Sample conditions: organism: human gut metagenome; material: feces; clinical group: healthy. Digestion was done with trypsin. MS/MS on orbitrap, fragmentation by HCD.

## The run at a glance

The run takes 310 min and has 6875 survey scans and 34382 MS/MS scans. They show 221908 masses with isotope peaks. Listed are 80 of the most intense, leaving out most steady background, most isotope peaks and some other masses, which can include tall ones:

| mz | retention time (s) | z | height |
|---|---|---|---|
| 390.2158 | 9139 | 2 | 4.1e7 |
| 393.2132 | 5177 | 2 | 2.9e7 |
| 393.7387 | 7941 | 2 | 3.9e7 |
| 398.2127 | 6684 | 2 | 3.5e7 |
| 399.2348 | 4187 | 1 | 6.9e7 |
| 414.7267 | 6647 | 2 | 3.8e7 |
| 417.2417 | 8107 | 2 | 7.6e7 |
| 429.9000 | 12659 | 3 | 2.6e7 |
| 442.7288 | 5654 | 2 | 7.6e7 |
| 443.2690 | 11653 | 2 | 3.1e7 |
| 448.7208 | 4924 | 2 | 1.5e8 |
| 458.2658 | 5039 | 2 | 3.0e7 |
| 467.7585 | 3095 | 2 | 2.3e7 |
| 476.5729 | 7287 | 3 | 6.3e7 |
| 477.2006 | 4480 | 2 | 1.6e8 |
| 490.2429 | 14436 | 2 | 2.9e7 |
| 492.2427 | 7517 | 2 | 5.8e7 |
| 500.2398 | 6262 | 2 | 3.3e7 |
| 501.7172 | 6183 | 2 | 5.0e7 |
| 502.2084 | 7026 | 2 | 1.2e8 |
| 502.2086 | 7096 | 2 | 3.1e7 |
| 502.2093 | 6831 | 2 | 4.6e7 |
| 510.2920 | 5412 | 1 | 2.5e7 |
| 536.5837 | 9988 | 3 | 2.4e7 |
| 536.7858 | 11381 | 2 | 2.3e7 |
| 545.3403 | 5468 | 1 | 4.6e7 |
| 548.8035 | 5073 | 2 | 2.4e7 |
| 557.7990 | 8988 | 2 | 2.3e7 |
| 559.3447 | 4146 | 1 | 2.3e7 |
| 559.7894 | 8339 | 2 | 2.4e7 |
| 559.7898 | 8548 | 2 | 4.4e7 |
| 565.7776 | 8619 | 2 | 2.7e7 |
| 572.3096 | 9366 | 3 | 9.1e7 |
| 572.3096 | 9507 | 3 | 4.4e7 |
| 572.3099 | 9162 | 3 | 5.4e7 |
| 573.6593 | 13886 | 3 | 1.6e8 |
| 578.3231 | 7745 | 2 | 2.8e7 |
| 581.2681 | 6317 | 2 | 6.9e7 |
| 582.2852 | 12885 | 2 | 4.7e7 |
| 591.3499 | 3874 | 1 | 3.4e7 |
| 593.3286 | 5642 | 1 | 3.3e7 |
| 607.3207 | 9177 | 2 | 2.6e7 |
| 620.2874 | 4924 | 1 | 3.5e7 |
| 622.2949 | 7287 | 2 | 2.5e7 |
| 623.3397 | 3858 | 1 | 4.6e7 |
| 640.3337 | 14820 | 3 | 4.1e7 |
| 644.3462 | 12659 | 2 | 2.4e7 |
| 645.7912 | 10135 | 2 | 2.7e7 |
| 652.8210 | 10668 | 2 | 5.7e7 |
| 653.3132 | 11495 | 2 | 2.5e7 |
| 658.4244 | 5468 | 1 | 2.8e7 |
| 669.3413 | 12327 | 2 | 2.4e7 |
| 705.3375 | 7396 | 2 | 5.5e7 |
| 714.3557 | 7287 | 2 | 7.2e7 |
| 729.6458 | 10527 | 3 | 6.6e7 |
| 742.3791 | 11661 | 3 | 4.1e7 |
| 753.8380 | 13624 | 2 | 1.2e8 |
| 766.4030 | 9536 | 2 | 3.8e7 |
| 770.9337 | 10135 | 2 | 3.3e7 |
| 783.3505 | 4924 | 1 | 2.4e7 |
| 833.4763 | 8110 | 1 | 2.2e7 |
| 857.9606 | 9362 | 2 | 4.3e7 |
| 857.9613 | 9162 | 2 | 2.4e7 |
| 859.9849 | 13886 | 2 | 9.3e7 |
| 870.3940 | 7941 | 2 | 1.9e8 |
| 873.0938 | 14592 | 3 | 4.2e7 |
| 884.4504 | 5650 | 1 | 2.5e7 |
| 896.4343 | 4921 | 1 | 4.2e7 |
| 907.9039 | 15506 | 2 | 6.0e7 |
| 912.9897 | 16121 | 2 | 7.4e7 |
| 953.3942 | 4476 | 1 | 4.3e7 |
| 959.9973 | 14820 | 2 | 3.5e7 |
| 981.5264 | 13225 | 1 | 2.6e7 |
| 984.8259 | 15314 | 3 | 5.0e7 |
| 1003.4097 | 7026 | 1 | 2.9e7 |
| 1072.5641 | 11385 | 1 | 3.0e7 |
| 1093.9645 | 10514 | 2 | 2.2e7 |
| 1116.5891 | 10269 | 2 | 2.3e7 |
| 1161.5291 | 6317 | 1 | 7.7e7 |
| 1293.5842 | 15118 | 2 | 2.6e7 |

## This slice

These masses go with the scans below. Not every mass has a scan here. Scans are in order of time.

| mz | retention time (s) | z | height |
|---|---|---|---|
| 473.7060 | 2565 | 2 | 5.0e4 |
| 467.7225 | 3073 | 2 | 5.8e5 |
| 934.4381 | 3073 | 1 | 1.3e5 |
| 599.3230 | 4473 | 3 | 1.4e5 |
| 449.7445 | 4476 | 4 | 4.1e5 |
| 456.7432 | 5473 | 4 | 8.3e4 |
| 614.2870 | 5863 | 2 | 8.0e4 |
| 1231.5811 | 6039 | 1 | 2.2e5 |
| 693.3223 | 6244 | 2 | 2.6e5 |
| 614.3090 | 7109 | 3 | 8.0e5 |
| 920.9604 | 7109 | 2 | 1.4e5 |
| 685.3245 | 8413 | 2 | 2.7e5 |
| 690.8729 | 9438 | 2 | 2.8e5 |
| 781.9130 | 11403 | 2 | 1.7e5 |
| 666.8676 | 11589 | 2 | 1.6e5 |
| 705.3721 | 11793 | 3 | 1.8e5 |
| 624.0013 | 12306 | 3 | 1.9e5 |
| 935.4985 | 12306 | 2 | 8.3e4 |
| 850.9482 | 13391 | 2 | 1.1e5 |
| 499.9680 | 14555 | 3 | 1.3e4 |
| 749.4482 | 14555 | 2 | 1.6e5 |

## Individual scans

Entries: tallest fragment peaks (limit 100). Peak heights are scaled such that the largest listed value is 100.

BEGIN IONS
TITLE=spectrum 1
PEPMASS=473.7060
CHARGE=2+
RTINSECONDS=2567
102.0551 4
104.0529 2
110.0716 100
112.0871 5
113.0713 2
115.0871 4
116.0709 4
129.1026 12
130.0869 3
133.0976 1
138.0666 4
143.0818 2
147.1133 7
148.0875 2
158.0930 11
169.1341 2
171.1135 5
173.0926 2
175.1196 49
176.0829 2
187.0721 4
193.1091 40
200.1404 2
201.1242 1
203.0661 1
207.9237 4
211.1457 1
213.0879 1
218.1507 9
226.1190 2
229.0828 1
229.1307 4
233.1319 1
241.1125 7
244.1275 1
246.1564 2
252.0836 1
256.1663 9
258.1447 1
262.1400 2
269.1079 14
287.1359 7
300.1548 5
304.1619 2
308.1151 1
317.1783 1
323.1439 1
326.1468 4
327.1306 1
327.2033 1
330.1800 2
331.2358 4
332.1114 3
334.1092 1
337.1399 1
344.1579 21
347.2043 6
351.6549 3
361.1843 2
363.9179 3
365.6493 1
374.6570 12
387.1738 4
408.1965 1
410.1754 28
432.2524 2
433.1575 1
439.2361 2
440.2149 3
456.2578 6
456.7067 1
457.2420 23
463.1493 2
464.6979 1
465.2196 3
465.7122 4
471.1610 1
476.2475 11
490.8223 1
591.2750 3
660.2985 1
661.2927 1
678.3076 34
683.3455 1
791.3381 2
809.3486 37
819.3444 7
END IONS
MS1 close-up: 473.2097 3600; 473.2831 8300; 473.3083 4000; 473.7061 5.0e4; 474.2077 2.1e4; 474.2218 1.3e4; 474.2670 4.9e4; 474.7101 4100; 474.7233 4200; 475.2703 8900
Best candidate: HMSDETAR
Confidence: 99%
Close rivals: n/a
Annotation: imm E = 102.0551 | imm M = 104.0529 | imm H = 110.0716 | imm R-NH3 = 112.0871 | y1-NH3 = 158.0930 | int(TA) = 173.0926 | y1 = 175.1196 | int(SD) = 203.0661 | y2-NH3 = 229.1307 | a2 = 241.1125 | y2 = 246.1564 | b2 = 269.1079 | y5-H2O 2+ = 287.1359 | y3-NH3 = 330.1800 | int(SDE) = 332.1114 | int(MSD) = 334.1092 | y3 = 347.2043 | int(SDET) = 433.1575 | int(MSDE) = 463.1493 | parent-H2O 2+ = 464.6979 | y4 = 476.2475 | y5 = 591.2750 | y6-H2O = 660.2985 | y6 = 678.3076 | y7-H2O = 791.3381 | y7 = 809.3486

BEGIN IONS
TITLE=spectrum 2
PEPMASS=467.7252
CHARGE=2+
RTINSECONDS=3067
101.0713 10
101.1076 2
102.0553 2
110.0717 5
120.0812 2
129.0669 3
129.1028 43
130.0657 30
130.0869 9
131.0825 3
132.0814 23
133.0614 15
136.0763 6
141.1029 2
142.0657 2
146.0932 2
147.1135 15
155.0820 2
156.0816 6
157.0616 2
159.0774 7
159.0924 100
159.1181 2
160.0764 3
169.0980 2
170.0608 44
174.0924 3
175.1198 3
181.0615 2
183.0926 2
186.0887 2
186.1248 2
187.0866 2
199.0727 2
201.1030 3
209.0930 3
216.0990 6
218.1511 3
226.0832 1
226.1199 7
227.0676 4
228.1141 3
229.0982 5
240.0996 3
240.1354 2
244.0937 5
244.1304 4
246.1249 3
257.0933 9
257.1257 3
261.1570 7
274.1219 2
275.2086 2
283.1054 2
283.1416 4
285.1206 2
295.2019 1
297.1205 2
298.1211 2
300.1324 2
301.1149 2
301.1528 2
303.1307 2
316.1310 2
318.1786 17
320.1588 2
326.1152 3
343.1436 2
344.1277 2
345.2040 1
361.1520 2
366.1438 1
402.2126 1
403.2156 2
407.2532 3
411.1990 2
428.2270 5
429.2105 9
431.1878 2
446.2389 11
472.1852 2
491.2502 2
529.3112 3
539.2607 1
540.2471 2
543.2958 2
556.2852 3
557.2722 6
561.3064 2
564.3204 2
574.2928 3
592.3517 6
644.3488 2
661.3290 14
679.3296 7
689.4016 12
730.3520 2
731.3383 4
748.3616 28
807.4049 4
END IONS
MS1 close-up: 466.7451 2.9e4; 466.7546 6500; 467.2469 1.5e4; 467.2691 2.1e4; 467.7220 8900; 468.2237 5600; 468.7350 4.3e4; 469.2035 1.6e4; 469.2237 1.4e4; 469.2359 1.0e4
Best candidate: WSSQQGNK
Confidence: 99%
Close rivals: n/a
Annotation: imm Q = 101.0713 | imm K = 101.1076 | y1-H2O = 129.1028 | y1-NH3 = 130.0869 | y1 = 147.1135 | imm W = 159.0924 | y2-NH3 = 244.1304 | a2 = 246.1249 | y2 = 261.1570 | b2 = 274.1219 | int(SSQ-H2O) = 285.1206 | int(QGN) = 300.1324 | y3-NH3 = 301.1528 | int(SSQ) = 303.1307 | y3 = 318.1786 | b3-H2O = 343.1436 | b3 = 361.1520 | y4-H2O = 428.2270 | y4-NH3 = 429.2105 | int(SSQQ) = 431.1878 | y4 = 446.2389 | b4-NH3 = 472.1852 | y5-NH3 = 557.2722 | y5 = 574.2928 | y6 = 661.3290 | y7-H2O = 730.3520 | y7-NH3 = 731.3383 | y7 = 748.3616

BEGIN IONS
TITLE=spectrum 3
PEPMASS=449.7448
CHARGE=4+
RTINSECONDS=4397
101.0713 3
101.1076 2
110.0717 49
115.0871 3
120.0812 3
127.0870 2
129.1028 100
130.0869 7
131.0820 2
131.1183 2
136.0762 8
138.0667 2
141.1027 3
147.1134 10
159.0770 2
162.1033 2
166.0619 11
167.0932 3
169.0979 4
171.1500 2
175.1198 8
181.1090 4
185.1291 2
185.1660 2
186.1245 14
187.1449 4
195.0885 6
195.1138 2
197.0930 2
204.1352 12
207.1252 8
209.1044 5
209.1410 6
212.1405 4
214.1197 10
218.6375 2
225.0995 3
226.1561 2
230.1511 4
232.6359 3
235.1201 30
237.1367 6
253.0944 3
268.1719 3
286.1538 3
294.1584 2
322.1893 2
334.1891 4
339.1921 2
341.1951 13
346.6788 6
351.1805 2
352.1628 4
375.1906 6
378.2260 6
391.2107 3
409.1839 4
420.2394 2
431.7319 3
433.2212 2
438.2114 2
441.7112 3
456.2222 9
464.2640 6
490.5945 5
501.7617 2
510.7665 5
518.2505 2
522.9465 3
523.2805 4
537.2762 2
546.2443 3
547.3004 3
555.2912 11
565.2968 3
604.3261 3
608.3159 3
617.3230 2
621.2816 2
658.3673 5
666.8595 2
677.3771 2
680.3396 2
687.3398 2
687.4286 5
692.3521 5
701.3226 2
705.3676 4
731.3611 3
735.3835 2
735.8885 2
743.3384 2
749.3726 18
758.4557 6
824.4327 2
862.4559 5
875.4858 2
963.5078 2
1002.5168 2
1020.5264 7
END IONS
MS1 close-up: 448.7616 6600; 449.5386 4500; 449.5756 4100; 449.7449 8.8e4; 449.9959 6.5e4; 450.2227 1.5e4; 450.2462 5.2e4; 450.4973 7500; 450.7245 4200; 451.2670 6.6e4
Best candidate: TKPHVNVGTIGHVDHGK
Confidence: 99%
Close rivals: n/a
Annotation: imm K = 101.1076 | imm H = 110.0717 | y1-H2O = 129.1028 | y1-NH3 = 130.0869 | y1 = 147.1134 | y2-H2O = 186.1245 | y2 = 204.1352 | b2-H2O = 212.1405 | b2 = 230.1511 | b4 2+ = 232.6359 | int(GHV) = 294.1584 | int(PHV) = 334.1891 | b6 2+ = 339.1921 | y3 = 341.1951 | y6 2+ = 346.6788 | int(HVN) = 351.1805 | int(HVD) = 352.1628 | y7 2+ = 375.1906 | int(GHVD) = 409.1839 | y8 2+ = 431.7319 | y4-H2O = 438.2114 | y4 = 456.2222 | b4 = 464.2640 | y14 3+ = 490.5945 | y10-H2O 2+ = 501.7617 | y10 2+ = 510.7665 | y15 3+ = 522.9465 | y15 3+ iso1 = 523.2805 | y5-H2O = 537.2762 | int(PHVNV) = 547.3004 | y5 = 555.2912 | int(PHVNVG) = 604.3261 | y12-H2O 2+ = 608.3159 | y12 2+ = 617.3230 | y13 2+ = 666.8595 | b6 = 677.3771 | y6 = 692.3521 | y7-H2O = 731.3611 | y14 2+ = 735.3835 | y14 2+ iso1 = 735.8885 | y7 = 749.3726 | y8 = 862.4559 | y9 = 963.5078 | y10-H2O = 1002.5168 | y10 = 1020.5264

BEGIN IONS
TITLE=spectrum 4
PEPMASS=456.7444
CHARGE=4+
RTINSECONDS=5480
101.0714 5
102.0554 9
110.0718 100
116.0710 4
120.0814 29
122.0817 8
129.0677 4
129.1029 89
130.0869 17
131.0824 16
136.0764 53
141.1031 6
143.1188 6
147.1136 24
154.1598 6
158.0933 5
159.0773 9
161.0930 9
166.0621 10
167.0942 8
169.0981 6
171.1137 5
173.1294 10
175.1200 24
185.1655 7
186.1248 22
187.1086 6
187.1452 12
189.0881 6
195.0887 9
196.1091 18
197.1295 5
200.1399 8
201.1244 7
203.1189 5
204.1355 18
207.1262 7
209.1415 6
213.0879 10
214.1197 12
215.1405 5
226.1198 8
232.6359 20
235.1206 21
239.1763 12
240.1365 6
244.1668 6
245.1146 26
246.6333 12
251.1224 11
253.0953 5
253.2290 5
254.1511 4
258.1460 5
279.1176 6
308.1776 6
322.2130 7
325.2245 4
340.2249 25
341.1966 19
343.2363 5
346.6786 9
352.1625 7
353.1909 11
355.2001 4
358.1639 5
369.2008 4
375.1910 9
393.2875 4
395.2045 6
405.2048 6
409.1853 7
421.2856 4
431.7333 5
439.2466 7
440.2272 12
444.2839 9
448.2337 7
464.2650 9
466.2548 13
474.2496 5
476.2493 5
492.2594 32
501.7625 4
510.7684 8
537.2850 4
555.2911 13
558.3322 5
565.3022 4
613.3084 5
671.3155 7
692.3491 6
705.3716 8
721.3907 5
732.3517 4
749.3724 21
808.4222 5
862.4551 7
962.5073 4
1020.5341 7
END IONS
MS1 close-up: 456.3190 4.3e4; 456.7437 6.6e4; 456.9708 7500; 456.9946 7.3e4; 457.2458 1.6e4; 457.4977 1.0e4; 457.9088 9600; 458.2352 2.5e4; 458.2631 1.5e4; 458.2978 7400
Relative to scan 3, this peptide measures about 28.00 Da heavier. Shared peaks include that scan's y6, y6 2+, y7, y7 2+, y8, y8 2+, y10 and y10 2+. Shifted by that mass, divided by the ion's charge: scan 3's b2 to 258.1460, b4 to 492.2594, b4 2+ to 246.6333, b6 to 705.3716, b6 2+ to 353.1909.
Best candidate: (+27.99)-TKPHVNVGTIGHVDHGK
Confidence: 80%
Close rivals: T(+27.99)KPHVNVGTIGHVDHGK (5%); another sequence or form (15%)
The doubt is over which residue is modified.
Annotation for the leading candidate: a1 = 102.0554 | imm H = 110.0718 | y1-H2O = 129.1029 | y1-NH3 = 130.0869 | y1 = 147.1136 | b3-H2O 2+ = 169.0981 | y2-H2O = 186.1248 | y2-NH3 = 187.1086 | y2 = 204.1355 | b2-H2O = 240.1365 | b4 2+ = 246.6333 | b2 = 258.1460 | y3 = 341.1966 | y6 2+ = 346.6786 | int(HVD) = 352.1625 | b6 2+ = 353.1909 | b3 = 355.2001 | y7 2+ = 375.1910 | int(GHVD) = 409.1853 | y8 2+ = 431.7333 | int(PHVN) = 448.2337 | a4 = 464.2650 | b4-H2O = 474.2496 | b4 = 492.2594 | y10-H2O 2+ = 501.7625 | y10 2+ = 510.7684 | y5-H2O = 537.2850 | y5 = 555.2911 | y6 = 692.3491 | b6 = 705.3716 | y7-NH3 = 732.3517 | y7 = 749.3724 | y8 = 862.4551 | b9 = 962.5073 | y10 = 1020.5341

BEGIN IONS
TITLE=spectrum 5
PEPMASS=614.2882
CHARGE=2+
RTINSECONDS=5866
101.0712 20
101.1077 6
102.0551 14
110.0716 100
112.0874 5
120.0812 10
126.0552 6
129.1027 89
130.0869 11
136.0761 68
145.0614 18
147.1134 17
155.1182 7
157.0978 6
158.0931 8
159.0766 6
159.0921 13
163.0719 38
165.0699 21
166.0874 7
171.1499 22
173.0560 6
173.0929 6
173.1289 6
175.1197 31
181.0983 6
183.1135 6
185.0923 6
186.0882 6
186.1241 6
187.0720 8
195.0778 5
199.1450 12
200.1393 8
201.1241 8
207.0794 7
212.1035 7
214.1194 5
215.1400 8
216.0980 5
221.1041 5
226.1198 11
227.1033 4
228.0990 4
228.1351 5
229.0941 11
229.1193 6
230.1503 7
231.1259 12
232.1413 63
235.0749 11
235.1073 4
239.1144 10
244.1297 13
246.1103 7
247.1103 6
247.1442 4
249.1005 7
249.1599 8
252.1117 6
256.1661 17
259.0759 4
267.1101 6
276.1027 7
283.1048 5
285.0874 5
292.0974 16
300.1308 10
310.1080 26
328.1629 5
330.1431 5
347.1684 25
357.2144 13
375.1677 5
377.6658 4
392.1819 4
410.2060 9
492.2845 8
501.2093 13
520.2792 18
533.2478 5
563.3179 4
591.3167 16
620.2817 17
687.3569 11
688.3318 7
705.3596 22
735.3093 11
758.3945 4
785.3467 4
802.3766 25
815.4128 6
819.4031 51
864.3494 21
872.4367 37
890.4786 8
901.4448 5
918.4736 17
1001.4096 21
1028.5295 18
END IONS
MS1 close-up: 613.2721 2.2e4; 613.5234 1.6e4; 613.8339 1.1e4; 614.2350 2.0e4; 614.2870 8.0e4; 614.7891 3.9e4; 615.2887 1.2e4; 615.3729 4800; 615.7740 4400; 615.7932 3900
Best candidate: KDLYANNVM(+15.99)SG
Confidence: 99%
Close rivals: n/a
Annotation: a1 = 101.1077 | imm Y = 136.0761 | y2-H2O = 145.0614 | y2 = 163.0719 | b2-H2O = 226.1198 | b2-NH3 = 227.1033 | b2 = 244.1297 | y3-CH4SO = 246.1103 | y3-H2O = 292.0974 | int(ANN) = 300.1308 | y3 = 310.1080 | int(NNV) = 328.1629 | b3 = 357.2144 | int(DLY) = 392.1819 | b7 2+ = 410.2060 | a4 = 492.2845 | b4 = 520.2792 | a5 = 563.3179 | b5 = 591.3167 | b6-NH3 = 688.3318 | b6 = 705.3596 | b7-NH3 = 802.3766 | b7 = 819.4031 | a8 = 890.4786 | b8-NH3 = 901.4448 | b8 = 918.4736

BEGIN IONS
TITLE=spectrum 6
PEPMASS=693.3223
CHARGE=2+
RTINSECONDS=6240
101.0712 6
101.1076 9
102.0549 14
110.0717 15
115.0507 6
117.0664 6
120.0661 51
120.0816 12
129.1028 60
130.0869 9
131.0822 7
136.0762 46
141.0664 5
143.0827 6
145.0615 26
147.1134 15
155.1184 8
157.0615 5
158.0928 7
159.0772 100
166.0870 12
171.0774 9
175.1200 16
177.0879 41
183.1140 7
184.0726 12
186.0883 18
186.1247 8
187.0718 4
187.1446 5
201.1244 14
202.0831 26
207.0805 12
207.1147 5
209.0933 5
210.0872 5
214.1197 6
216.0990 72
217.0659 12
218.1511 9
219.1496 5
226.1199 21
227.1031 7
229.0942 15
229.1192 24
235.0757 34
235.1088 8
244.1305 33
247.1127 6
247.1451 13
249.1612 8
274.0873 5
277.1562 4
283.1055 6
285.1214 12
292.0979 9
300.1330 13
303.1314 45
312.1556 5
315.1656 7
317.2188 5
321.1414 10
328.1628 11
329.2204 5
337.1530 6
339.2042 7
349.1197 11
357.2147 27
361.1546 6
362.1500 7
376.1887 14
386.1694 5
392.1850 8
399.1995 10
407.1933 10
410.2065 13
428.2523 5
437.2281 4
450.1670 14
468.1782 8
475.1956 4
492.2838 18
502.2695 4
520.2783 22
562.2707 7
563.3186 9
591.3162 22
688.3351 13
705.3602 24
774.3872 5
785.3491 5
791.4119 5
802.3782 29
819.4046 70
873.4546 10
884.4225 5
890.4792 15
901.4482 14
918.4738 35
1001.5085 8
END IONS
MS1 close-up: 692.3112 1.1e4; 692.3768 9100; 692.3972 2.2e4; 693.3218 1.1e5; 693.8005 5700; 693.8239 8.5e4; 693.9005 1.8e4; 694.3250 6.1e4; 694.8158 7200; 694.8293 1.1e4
Compared with scan 5, this peptide measures about 158.07 Da heavier. Recurring here: scan 5's b2, b3, b4, b5, b6, b7, b7 2+ and b8. Moved by the same mass: scan 5's y2 to 321.1414 (y4 here), y3 to 468.1782 (y5 here).
Best candidate: KDLYANNVM(+15.99)SGGT
Confidence: 99%
Close rivals: n/a
Annotation: a1 = 101.1076 | y1-H2O = 102.0549 | int(GG) = 115.0507 | int(SG-CO) = 117.0664 | y1 = 120.0661 | imm Y = 136.0762 | int(SG) = 145.0615 | int(AN-CO) = 158.0928 | y2-H2O = 159.0772 | y2 = 177.0879 | int(SGG-H2O) = 184.0726 | int(AN) = 186.0883 | int(NV-CO) = 186.1247 | int(DL-CO) = 201.1244 | int(SGG) = 202.0831 | int(M(+15.99)S-CO) = 207.0805 | int(YA-CO) = 207.1147 | int(NV) = 214.1197 | y3-H2O = 216.0990 | int(M(+15.99)S-H2O) = 217.0659 | b2-H2O = 226.1199 | b2-NH3 = 227.1031 | int(NN) = 229.0942 | int(DL) = 229.1192 | int(M(+15.99)S) = 235.0757 | int(YA) = 235.1088 | b2 = 244.1305 | int(VM(+15.99)) = 247.1127 | int(LY-CO) = 249.1612 | int(M(+15.99)SG-H2O) = 274.0873 | int(LY) = 277.1562 | int(M(+15.99)SG) = 292.0979 | int(ANN) = 300.1330 | y4-H2O = 303.1314 | y4 = 321.1414 | int(NNV) = 328.1628 | a3 = 329.2204 | b3-H2O = 339.2042 | int(M(+15.99)SGG) = 349.1197 | b3 = 357.2147 | int(NVM(+15.99)) = 361.1546 | int(DLY) = 392.1850 | int(ANNV) = 399.1995 | b7 2+ = 410.2065 | y5-H2O = 450.1670 | y5 = 468.1782 | int(NNVM(+15.99)) = 475.1956 | a4 = 492.2838 | b4-H2O = 502.2695 | b4 = 520.2783 | a5 = 563.3186 | b5 = 591.3162 | b6-NH3 = 688.3351 | b6 = 705.3602 | a7 = 791.4119 | b7-NH3 = 802.3782 | b7 = 819.4046 | a8 = 890.4792 | b8-NH3 = 901.4482 | b8 = 918.4738 | b9-CH4SO = 1001.5085

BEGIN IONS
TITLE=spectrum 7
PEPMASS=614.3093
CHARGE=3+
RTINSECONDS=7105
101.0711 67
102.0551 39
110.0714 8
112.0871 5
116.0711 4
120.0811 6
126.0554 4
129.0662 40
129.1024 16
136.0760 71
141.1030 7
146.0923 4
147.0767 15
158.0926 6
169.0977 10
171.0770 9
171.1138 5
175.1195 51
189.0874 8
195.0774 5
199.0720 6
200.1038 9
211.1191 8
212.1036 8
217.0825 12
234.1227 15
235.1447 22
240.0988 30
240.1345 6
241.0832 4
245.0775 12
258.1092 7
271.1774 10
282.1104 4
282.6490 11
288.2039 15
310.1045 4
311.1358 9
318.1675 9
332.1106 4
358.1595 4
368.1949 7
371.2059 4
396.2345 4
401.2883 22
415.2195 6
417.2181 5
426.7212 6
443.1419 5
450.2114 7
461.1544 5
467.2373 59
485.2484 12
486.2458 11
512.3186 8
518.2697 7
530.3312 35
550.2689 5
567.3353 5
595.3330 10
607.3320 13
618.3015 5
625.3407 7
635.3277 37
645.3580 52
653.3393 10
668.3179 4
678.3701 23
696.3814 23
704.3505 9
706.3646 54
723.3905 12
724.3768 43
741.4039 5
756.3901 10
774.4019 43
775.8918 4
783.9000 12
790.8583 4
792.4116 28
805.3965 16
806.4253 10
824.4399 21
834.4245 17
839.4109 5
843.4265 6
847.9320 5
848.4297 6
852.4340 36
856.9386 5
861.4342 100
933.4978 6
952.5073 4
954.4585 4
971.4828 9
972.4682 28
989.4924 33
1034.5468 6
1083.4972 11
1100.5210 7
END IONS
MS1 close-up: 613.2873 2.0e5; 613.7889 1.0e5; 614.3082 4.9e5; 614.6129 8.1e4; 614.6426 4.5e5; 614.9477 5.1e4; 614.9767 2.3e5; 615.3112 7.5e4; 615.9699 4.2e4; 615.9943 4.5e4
Best candidate: EQARPAAQQSEDELLR
Confidence: 99%
Close rivals: n/a
Annotation: imm Q = 101.0711 | a1 = 102.0551 | imm R-NH3 = 112.0871 | int(PA-CO) = 141.1030 | y1-NH3 = 158.0926 | int(PA) = 169.0977 | y1 = 175.1195 | int(SE-CO) = 189.0874 | int(SE-H2O) = 199.0720 | int(QA) = 200.1038 | int(SE) = 217.0825 | b4-H2O 2+ = 234.1227 | b2-H2O = 240.0988 | int(PAA) = 240.1345 | b2-NH3 = 241.0832 | int(ED) = 245.0775 | b2 = 258.1092 | y2-NH3 = 271.1774 | b5-H2O 2+ = 282.6490 | y2 = 288.2039 | b3-H2O = 311.1358 | b6-H2O 2+ = 318.1675 | int(SED) = 332.1106 | int(DEL) = 358.1595 | int(PAAQ) = 368.1949 | int(ARPA) = 396.2345 | y3 = 401.2883 | b8 2+ = 426.7212 | int(SEDE) = 461.1544 | b4-H2O = 467.2373 | b4 = 485.2484 | y8-H2O 2+ = 486.2458 | y4-H2O = 512.3186 | y4 = 530.3312 | y9-H2O 2+ = 550.2689 | a6 = 625.3407 | b6-H2O = 635.3277 | y5 = 645.3580 | b6 = 653.3393 | a7 = 696.3814 | b7-H2O = 706.3646 | b7 = 724.3768 | y6-H2O = 756.3901 | y6 = 774.4019 | y14-NH3 2+ = 783.9000 | y14 2+ = 792.4116 | a8 = 824.4399 | b8-H2O = 834.4245 | y7-H2O = 843.4265 | y15-NH3 2+ = 847.9320 | y15-NH3 2+ iso1 = 848.4297 | b8 = 852.4340 | y7 = 861.4342 | y8-H2O = 971.4828 | y8-NH3 = 972.4682 | y8 = 989.4924 | y9-NH3 = 1100.5210

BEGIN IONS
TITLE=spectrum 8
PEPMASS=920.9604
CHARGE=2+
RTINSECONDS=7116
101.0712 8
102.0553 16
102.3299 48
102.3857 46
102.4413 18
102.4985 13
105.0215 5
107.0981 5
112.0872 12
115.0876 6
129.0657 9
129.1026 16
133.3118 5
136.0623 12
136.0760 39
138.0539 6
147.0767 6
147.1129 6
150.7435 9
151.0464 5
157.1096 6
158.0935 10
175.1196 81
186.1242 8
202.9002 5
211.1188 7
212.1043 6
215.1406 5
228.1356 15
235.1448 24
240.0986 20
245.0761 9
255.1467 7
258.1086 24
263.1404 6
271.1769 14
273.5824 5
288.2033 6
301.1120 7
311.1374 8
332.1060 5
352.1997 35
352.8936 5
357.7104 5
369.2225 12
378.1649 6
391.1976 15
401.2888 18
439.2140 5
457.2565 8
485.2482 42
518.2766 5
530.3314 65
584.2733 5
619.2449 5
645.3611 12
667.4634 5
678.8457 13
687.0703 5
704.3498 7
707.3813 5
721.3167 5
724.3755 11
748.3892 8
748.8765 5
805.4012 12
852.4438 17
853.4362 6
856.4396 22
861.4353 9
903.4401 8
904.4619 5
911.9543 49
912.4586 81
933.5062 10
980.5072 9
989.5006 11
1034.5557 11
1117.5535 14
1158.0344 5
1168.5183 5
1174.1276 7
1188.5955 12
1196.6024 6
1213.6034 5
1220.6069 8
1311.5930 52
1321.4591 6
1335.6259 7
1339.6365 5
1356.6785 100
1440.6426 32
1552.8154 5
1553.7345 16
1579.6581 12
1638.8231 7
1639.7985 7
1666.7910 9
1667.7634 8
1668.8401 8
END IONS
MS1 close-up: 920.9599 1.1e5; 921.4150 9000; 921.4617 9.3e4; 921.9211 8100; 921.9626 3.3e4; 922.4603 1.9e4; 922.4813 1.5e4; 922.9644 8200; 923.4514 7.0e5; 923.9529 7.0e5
Same neutral mass as scan 7, in a different charge state and at about the same time. The peaks in common include scan 7's b8, y1, y2, y3, y4, y5, y7 and y8.
Best candidate: EQARPAAQQSEDELLR
Confidence: 99%
Close rivals: n/a
Annotation: imm Q = 101.0712 | a1 = 102.0553 | imm R-NH3 = 112.0872 | y1-H2O = 157.1096 | y1-NH3 = 158.0935 | y1 = 175.1196 | b2-H2O = 240.0986 | int(ED) = 245.0761 | b2 = 258.1086 | y2-NH3 = 271.1769 | y2 = 288.2033 | b3-H2O = 311.1374 | y3 = 401.2888 | a4 = 457.2565 | b4 = 485.2482 | y4 = 530.3314 | y5 = 645.3611 | y12 2+ = 678.8457 | b7 = 724.3755 | y13-NH3 2+ = 748.3892 | b8 = 852.4438 | y15 2+ = 856.4396 | y7 = 861.4353 | parent-H2O 2+ = 911.9543 | parent-NH3 2+ = 912.4586 | b9 = 980.5072 | y8 = 989.5006 | y9 = 1117.5535 | y10 = 1188.5955 | b12 = 1311.5930 | y12-NH3 = 1339.6365 | y12 = 1356.6785 | b13 = 1440.6426 | b14 = 1553.7345 | a15 = 1638.8231 | b15 = 1666.7910

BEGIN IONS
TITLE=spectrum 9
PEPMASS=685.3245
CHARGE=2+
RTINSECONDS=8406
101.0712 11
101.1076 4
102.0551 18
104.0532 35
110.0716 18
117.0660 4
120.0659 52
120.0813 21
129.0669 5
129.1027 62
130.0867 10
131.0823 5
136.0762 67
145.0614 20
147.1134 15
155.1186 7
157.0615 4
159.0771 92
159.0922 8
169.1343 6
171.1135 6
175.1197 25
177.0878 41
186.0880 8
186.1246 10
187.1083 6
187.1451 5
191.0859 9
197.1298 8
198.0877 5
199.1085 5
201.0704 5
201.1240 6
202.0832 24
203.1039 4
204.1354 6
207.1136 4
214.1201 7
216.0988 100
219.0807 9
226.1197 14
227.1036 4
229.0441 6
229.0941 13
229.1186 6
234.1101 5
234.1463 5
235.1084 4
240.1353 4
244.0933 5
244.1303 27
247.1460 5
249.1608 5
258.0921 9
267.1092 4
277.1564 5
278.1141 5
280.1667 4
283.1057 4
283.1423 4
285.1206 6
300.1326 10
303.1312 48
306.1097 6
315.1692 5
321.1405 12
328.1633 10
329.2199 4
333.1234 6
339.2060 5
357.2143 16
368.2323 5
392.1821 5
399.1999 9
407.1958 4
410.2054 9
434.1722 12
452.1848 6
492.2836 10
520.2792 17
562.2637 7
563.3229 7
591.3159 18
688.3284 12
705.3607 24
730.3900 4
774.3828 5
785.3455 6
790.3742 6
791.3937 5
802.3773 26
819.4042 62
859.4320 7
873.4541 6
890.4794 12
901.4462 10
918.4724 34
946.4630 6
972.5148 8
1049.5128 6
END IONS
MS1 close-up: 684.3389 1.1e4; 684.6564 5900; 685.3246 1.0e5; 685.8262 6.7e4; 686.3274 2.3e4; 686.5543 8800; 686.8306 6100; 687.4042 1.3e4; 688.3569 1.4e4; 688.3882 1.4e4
Relative to scan 6, the neutral mass is about 16.00 Da lighter. Recurring here: that scan's b5, b6, b7, b7 2+, b8, y1, y2 and y4. Shifted by that mass: scan 6's y5 to 452.1848.
Best candidate: KDLYANNVMSGGT
Confidence: 99%
Close rivals: n/a
Annotation: a1 = 101.1076 | y1-H2O = 102.0551 | imm M = 104.0532 | int(SG-CO) = 117.0660 | y1 = 120.0659 | imm Y = 136.0762 | int(SG) = 145.0614 | y2-H2O = 159.0771 | y2 = 177.0878 | int(AN) = 186.0880 | int(NV-CO) = 186.1246 | int(MS-CO) = 191.0859 | int(MS-H2O) = 201.0704 | int(DL-CO) = 201.1240 | int(SGG) = 202.0832 | int(YA-CO) = 207.1136 | int(NV) = 214.1201 | y3-H2O = 216.0988 | int(MS) = 219.0807 | b2-H2O = 226.1197 | b2-NH3 = 227.1036 | int(NN) = 229.0941 | int(DL) = 229.1186 | y3 = 234.1101 | int(YA) = 235.1084 | b2 = 244.1303 | int(LY-CO) = 249.1608 | int(LY) = 277.1564 | int(ANN) = 300.1326 | y4-H2O = 303.1312 | y4 = 321.1405 | int(NNV) = 328.1633 | a3 = 329.2199 | int(MSGG) = 333.1234 | b3-H2O = 339.2060 | b3 = 357.2143 | int(DLY) = 392.1821 | int(ANNV) = 399.1999 | b7 2+ = 410.2054 | y5-H2O = 434.1722 | y5 = 452.1848 | a4 = 492.2836 | b4 = 520.2792 | a5 = 563.3229 | b5 = 591.3159 | b6-NH3 = 688.3284 | b6 = 705.3607 | b7-NH3 = 802.3773 | b7 = 819.4042 | a8 = 890.4794 | b8-NH3 = 901.4462 | b8 = 918.4724 | b9 = 1049.5128

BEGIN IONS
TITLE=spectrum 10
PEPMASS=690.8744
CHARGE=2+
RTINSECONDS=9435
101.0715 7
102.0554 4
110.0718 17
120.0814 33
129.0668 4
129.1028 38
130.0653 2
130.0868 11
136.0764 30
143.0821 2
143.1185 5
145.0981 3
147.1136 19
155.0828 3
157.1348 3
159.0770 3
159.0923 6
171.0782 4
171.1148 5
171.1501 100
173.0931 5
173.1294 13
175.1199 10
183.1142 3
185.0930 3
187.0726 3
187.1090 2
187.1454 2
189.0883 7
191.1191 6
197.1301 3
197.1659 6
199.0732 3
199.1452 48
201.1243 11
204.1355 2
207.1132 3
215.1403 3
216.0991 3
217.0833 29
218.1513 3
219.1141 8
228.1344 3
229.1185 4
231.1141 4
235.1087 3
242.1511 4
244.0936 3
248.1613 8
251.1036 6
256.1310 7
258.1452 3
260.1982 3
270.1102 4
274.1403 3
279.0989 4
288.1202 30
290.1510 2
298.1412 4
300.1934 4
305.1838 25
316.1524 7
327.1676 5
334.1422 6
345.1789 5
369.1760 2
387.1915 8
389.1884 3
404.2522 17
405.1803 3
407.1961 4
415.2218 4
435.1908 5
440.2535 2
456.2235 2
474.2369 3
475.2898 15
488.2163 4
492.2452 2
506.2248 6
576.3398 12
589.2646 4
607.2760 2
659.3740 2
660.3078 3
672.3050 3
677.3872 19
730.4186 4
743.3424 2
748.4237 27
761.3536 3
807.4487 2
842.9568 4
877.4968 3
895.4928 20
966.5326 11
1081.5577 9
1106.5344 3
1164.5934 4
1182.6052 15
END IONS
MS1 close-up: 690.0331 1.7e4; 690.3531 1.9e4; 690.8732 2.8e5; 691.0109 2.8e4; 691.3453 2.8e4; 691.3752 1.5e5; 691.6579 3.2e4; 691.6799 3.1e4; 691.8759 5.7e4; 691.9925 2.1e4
Best candidate: no confident match

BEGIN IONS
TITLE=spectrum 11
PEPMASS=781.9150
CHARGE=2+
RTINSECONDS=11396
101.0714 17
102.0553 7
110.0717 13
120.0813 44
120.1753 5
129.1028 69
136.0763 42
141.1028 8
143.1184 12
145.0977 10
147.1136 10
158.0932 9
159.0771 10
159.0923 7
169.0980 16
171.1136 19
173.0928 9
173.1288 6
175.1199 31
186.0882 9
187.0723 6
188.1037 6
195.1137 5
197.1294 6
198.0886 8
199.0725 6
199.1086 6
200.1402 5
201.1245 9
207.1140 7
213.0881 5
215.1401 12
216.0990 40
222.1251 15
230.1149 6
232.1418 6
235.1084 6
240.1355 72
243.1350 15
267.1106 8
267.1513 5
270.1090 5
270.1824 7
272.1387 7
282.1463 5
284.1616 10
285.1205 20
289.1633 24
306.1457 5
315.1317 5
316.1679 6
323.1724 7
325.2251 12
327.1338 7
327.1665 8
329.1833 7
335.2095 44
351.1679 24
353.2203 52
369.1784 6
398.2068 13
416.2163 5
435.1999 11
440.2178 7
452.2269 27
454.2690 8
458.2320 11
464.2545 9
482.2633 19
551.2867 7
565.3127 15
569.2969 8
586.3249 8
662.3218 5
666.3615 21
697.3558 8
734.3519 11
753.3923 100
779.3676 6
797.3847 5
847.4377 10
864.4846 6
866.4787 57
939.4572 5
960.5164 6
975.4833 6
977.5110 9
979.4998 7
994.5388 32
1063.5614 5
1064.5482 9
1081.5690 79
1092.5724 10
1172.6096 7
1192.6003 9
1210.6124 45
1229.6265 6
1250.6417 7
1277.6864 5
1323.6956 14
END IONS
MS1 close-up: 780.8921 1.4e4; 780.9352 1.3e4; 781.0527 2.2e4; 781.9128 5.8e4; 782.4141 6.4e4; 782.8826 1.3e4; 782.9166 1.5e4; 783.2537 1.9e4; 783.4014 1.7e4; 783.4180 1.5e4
Best candidate: (-17.03)-QKLESQISTLYGGR
Confidence: 99%
Close rivals: n/a
Annotation: imm Q = 101.0714 | imm E = 102.0553 | imm Y = 136.0763 | y1-NH3 = 158.0932 | int(IS-CO) = 173.1288 | y1 = 175.1199 | int(SQ-CO) = 188.1037 | int(TL-H2O) = 197.1294 | int(SQ-H2O) = 198.0886 | int(IS) = 201.1245 | int(TL) = 215.1401 | int(SQ) = 216.0990 | b2-H2O = 222.1251 | y2 = 232.1418 | b2 = 240.1355 | int(LE) = 243.1350 | y3-NH3 = 272.1387 | y3 = 289.1633 | a3 = 325.2251 | int(SQI) = 329.1833 | b3-H2O = 335.2095 | b3 = 353.2203 | int(SQIS) = 416.2163 | y4-NH3 = 435.1999 | y4 = 452.2269 | a4 = 454.2690 | b4-H2O = 464.2545 | b4 = 482.2633 | b5-H2O = 551.2867 | y5 = 565.3127 | b5 = 569.2969 | y6 = 666.3615 | b6 = 697.3558 | y7 = 753.3923 | y8 = 866.4787 | y9-NH3 = 977.5110 | y9 = 994.5388 | y10-H2O = 1063.5614 | y10-NH3 = 1064.5482 | y10 = 1081.5690 | y11-H2O = 1192.6003 | y11 = 1210.6124 | y12 = 1323.6956

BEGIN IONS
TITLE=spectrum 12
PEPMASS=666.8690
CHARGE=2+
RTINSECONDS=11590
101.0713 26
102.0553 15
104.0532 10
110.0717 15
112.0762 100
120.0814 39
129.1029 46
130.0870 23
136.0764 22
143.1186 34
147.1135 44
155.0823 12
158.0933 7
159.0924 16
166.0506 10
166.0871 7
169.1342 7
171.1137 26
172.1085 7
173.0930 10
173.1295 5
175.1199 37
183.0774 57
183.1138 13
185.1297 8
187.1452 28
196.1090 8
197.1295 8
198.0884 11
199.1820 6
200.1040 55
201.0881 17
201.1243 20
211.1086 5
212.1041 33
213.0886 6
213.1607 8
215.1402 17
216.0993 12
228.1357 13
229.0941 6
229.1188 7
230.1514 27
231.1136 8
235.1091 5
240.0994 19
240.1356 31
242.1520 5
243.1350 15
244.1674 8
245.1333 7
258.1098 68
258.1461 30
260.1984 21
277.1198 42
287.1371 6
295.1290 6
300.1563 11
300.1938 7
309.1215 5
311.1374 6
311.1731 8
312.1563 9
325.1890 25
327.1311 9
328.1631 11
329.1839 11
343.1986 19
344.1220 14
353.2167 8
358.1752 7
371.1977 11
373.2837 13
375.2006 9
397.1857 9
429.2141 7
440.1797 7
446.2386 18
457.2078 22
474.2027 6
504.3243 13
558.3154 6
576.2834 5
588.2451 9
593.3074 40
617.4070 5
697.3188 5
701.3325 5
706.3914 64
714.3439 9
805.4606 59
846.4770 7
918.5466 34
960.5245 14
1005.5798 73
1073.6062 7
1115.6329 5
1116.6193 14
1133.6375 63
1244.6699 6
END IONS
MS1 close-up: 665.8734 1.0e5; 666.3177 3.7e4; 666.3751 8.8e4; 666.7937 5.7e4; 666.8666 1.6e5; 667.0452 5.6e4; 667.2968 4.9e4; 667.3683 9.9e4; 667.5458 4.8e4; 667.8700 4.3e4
Best candidate: AQQSLVLFAAER
Confidence: 99%
Close rivals: n/a
Annotation: imm Q = 101.0713 | imm E = 102.0553 | imm F = 120.0814 | y1-NH3 = 158.0933 | a2 = 172.1085 | y1 = 175.1199 | b2-NH3 = 183.0774 | b2 = 200.1040 | y2-NH3 = 287.1371 | int(SLV) = 300.1938 | b3-NH3 = 311.1374 | int(QSL-H2O) = 311.1731 | b3 = 328.1631 | int(QSL) = 329.1839 | y3-NH3 = 358.1752 | y3 = 375.2006 | b4-H2O = 397.1857 | y4-NH3 = 429.2141 | y4 = 446.2386 | y10-H2O 2+ = 558.3154 | y5-NH3 = 576.2834 | y5 = 593.3074 | y6 = 706.3914 | y7 = 805.4606 | y8 = 918.5466 | y9 = 1005.5798 | y10-H2O = 1115.6329 | y10-NH3 = 1116.6193 | y10 = 1133.6375 | y11-NH3 = 1244.6699

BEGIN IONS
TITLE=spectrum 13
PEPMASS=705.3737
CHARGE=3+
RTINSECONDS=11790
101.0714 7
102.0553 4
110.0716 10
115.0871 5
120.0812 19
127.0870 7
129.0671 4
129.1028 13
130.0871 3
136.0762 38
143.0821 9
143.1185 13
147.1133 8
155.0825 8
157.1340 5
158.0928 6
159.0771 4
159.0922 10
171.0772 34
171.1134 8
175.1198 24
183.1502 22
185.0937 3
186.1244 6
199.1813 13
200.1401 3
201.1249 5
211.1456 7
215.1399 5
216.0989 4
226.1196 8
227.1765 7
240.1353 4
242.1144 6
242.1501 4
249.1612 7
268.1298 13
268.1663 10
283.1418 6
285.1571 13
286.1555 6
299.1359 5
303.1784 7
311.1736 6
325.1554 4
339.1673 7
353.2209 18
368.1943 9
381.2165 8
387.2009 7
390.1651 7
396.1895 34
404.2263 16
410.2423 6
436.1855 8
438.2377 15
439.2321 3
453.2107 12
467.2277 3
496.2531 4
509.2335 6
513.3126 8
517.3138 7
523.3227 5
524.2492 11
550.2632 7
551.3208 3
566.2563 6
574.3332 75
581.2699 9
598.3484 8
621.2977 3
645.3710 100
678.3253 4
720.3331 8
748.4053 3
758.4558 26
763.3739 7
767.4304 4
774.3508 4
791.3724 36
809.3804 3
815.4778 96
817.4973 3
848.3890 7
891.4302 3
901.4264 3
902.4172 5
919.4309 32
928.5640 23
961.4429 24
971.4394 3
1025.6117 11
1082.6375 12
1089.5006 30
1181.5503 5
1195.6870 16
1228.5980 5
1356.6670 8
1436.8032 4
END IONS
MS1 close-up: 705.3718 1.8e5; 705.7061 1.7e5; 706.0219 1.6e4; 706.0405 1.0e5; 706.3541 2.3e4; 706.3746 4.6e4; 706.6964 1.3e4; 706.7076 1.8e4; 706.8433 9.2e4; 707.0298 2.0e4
Best candidate: GAP(+15.99)GPQGPP(+15.99)GAP(+15.99)GPLGIAGLTGAR
Confidence: 70%
Close rivals: GAPGP(+15.99)QGPP(+15.99)GAP(+15.99)GPLGIAGLTGAR (5%); another sequence or form (25%)
The doubt is over which residue is modified.
Annotation for the leading candidate: a2 = 101.0714 | int(GP-CO) = 127.0870 | b2 = 129.0671 | int(P(+15.99)G-CO) = 143.0821 | int(LG-CO) = 143.1185 | int(GP) = 155.0825 | y1-NH3 = 158.0928 | int(TG) = 159.0771 | int(P(+15.99)G) = 171.0772 | int(LG) = 171.1134 | y1 = 175.1198 | int(PL-CO) = 183.1502 | int(AP(+15.99)) = 185.0937 | int(PL) = 211.1456 | int(LT) = 215.1399 | int(PQ) = 226.1196 | b3 = 242.1144 | int(GIA) = 242.1501 | int(P(+15.99)GP) = 268.1298 | int(GPL) = 268.1663 | int(GPQ) = 283.1418 | y3-NH3 = 286.1555 | b4 = 299.1359 | y3 = 303.1784 | int(AP(+15.99)GP) = 339.1673 | a5 = 368.1943 | int(P(+15.99)GPL) = 381.2165 | y4-NH3 = 387.2009 | b5 = 396.1895 | y4 = 404.2263 | int(P(+15.99)GPLG) = 438.2377 | int(P(+15.99)GPQG) = 453.2107 | a6 = 496.2531 | y11 2+ = 513.3126 | y5 = 517.3138 | b6 = 524.2492 | int(P(+15.99)GPQGP) = 550.2632 | int(P(+15.99)GPLGI) = 551.3208 | y6 = 574.3332 | b7 = 581.2699 | y13 2+ = 598.3484 | y7 = 645.3710 | b8 = 678.3253 | y8 = 758.4558 | a9 = 763.3739 | y17 2+ = 767.4304 | b9-NH3 = 774.3508 | b9 = 791.3724 | y9 = 815.4778 | b10 = 848.3890 | b11-H2O = 901.4264 | b11 = 919.4309 | y10 = 928.5640 | y11 = 1025.6117 | y12 = 1082.6375 | b13 = 1089.5006 | y13 = 1195.6870 | b16 = 1356.6670 | y16 = 1436.8032

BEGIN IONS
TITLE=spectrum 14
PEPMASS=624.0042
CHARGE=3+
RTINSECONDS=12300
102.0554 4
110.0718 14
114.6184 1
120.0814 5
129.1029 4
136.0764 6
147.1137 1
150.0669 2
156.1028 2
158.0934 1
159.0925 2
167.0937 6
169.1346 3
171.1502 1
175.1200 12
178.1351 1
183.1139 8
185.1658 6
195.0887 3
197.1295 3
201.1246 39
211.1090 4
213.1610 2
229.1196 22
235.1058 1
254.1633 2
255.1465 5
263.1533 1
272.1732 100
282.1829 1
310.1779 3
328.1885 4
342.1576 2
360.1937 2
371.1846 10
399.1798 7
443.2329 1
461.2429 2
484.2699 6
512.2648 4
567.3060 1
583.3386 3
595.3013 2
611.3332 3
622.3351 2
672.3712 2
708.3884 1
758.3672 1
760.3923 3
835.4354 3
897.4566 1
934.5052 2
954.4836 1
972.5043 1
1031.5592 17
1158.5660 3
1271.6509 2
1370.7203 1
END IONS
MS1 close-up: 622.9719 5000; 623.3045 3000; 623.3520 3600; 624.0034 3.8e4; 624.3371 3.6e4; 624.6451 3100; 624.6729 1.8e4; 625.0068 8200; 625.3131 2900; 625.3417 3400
Best candidate: EVVIGFGHPVYTIADPR
Confidence: 99%
Close rivals: n/a
Annotation: a1 = 102.0554 | imm H = 110.0718 | imm F = 120.0814 | imm Y = 136.0764 | y1-NH3 = 158.0934 | int(GH-CO) = 167.0937 | int(PV-CO) = 169.1346 | y1 = 175.1200 | int(VI-CO) = 185.1658 | int(GH) = 195.0887 | int(PV) = 197.1295 | a2 = 201.1246 | b2-H2O = 211.1090 | int(VI) = 213.1610 | b2 = 229.1196 | y2-H2O = 254.1633 | y2-NH3 = 255.1465 | y2 = 272.1732 | b3-H2O = 310.1779 | b3 = 328.1885 | int(FGH) = 342.1576 | int(PVY) = 360.1937 | int(GFGH) = 399.1798 | int(PVYT) = 461.2429 | y6 = 672.3712 | y7 = 835.4354 | y8 = 934.5052 | y9 = 1031.5592

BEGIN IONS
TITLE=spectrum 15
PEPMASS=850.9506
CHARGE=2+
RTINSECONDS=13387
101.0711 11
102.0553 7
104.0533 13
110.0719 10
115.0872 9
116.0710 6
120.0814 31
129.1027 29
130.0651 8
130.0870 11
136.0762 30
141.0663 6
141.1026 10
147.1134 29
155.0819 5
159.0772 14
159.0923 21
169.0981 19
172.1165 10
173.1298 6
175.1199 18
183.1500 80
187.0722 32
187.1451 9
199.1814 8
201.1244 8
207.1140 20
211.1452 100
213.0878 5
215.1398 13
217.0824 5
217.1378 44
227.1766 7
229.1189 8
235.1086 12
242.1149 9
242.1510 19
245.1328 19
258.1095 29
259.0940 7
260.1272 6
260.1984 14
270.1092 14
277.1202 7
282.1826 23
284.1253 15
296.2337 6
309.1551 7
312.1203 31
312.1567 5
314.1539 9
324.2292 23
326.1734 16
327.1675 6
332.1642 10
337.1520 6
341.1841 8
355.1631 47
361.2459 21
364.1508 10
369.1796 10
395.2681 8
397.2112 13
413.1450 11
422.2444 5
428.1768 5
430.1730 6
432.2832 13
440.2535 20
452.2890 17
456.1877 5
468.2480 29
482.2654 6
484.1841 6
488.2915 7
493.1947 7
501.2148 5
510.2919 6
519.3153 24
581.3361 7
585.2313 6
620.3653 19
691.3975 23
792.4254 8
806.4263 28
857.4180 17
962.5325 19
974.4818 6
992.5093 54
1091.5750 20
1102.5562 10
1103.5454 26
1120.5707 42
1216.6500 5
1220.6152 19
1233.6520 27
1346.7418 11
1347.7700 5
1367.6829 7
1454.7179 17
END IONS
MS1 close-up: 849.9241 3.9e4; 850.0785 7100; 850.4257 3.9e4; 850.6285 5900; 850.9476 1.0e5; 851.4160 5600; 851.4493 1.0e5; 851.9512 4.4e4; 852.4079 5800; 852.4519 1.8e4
Best candidate: ADAPLIQWDATSATLK
Confidence: 99%
Close rivals: n/a
Annotation: imm Q = 101.0711 | y1-H2O = 129.1027 | y1-NH3 = 130.0870 | y1 = 147.1134 | a2 = 159.0772 | imm W = 159.0923 | b2 = 187.0722 | int(ATS-H2O) = 242.1149 | b3 = 258.1095 | int(ATS) = 260.1272 | y2 = 260.1984 | int(APL) = 282.1826 | int(DAP) = 284.1253 | int(PLI) = 324.2292 | a4 = 327.1675 | b4-H2O = 337.1520 | b4 = 355.1631 | y3 = 361.2459 | int(APLI) = 395.2681 | int(DAPL) = 397.2112 | int(QWD) = 430.1730 | y4 = 432.2832 | a5 = 440.2535 | int(PLIQ) = 452.2890 | b5 = 468.2480 | int(QWDA) = 501.2148 | y5 = 519.3153 | b6 = 581.3361 | y6 = 620.3653 | y7 = 691.3975 | y8 = 806.4263 | y9 = 992.5093 | y10-H2O = 1102.5562 | y10-NH3 = 1103.5454 | y10 = 1120.5707 | y11 = 1233.6520 | y12 = 1346.7418
Apparently also in the isolation window: MLSFEEIGTSTLQSR/2 at m/z 849.92, with y1 = 175.1199 | b2 = 245.1328 | b3 = 332.1642 | y7 = 792.4254 | y9 = 962.5325 | y10 = 1091.5750 | y11 = 1220.6152 | y12 = 1367.6829 | y13 = 1454.7179

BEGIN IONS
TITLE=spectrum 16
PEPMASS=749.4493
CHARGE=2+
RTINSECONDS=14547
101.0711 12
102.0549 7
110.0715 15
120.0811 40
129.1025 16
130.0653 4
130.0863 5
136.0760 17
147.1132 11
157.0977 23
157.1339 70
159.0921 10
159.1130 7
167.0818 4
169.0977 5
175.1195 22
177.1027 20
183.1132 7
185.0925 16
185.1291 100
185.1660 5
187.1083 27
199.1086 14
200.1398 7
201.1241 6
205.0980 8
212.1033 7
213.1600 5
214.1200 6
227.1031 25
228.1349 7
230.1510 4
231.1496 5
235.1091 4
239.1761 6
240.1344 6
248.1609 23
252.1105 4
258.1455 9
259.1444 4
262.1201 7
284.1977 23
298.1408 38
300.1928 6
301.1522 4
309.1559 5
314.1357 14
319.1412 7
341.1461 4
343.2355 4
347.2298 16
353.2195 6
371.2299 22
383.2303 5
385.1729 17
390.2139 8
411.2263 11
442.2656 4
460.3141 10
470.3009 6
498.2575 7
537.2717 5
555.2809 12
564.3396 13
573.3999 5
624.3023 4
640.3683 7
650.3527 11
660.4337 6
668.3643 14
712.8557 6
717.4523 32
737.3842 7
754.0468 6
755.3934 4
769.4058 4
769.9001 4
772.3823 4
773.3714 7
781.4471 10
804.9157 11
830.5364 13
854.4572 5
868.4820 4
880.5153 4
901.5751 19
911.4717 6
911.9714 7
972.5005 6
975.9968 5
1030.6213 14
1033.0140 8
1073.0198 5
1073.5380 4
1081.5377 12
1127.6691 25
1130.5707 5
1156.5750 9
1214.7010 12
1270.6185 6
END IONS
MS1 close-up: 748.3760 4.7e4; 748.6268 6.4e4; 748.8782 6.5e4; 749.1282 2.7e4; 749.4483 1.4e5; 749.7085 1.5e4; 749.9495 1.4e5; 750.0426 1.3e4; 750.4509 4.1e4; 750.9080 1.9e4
Best candidate: ALVSPEAIGSLIVTK
Confidence: 99%
Close rivals: n/a
Annotation: imm E = 102.0549 | y1-H2O = 129.1025 | y1-NH3 = 130.0863 | y1 = 147.1132 | int(SP-CO) = 157.0977 | a2 = 157.1339 | int(VS-CO) = 159.1130 | int(SP-H2O) = 167.0818 | int(VS-H2O) = 169.0977 | int(SL-H2O) = 183.1132 | int(SP) = 185.0925 | b2 = 185.1291 | int(LV-CO) = 185.1660 | int(VS) = 187.1083 | int(PE-CO) = 199.1086 | int(SL) = 201.1241 | int(LV) = 213.1600 | int(PE) = 227.1031 | y2-H2O = 230.1510 | int(IGS-H2O) = 240.1344 | y2 = 248.1609 | int(IGS) = 258.1455 | b3 = 284.1977 | int(PEA) = 298.1408 | int(LVS) = 300.1928 | int(SPE) = 314.1357 | a4 = 343.2355 | y3 = 347.2298 | b4-H2O = 353.2195 | b4 = 371.2299 | int(SPEA) = 385.1729 | int(PEAI) = 411.2263 | y4 = 460.3141 | int(PEAIGS) = 555.2809 | y11 2+ = 564.3396 | y5 = 573.3999 | a7 = 640.3683 | b7-H2O = 650.3527 | y6 = 660.4337 | b7 = 668.3643 | y7 = 717.4523 | b8 = 781.4471 | y8 = 830.5364 | y9 = 901.5751 | y10 = 1030.6213 | y11 = 1127.6691 | y12 = 1214.7010

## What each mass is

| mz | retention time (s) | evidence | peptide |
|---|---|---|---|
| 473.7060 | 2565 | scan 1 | HMSDETAR |
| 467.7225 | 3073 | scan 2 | WSSQQGNK |
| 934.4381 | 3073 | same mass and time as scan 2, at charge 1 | WSSQQGNK |
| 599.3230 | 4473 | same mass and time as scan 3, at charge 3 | TKPHVNVGTIGHVDHGK |
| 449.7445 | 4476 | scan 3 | TKPHVNVGTIGHVDHGK |
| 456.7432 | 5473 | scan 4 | (+27.99)-TKPHVNVGTIGHVDHGK (site uncertain) |
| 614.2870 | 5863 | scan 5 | KDLYANNVM(+15.99)SG |
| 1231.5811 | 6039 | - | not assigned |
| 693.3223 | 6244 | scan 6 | KDLYANNVM(+15.99)SGGT |
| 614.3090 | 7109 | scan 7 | EQARPAAQQSEDELLR |
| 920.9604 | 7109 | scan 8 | EQARPAAQQSEDELLR |
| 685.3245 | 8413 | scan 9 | KDLYANNVMSGGT |
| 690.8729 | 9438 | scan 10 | not assigned |
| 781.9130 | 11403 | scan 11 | (-17.03)-QKLESQISTLYGGR |
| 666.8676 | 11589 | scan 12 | AQQSLVLFAAER |
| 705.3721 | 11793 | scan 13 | GAP(+15.99)GPQGPP(+15.99)GAP(+15.99)GPLGIAGLTGAR (uncertain) |
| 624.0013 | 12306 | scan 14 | EVVIGFGHPVYTIADPR |
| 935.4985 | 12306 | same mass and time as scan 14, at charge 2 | EVVIGFGHPVYTIADPR |
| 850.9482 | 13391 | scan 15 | ADAPLIQWDATSATLK |
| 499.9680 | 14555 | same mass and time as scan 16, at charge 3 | ALVSPEAIGSLIVTK |
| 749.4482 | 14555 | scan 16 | ALVSPEAIGSLIVTK |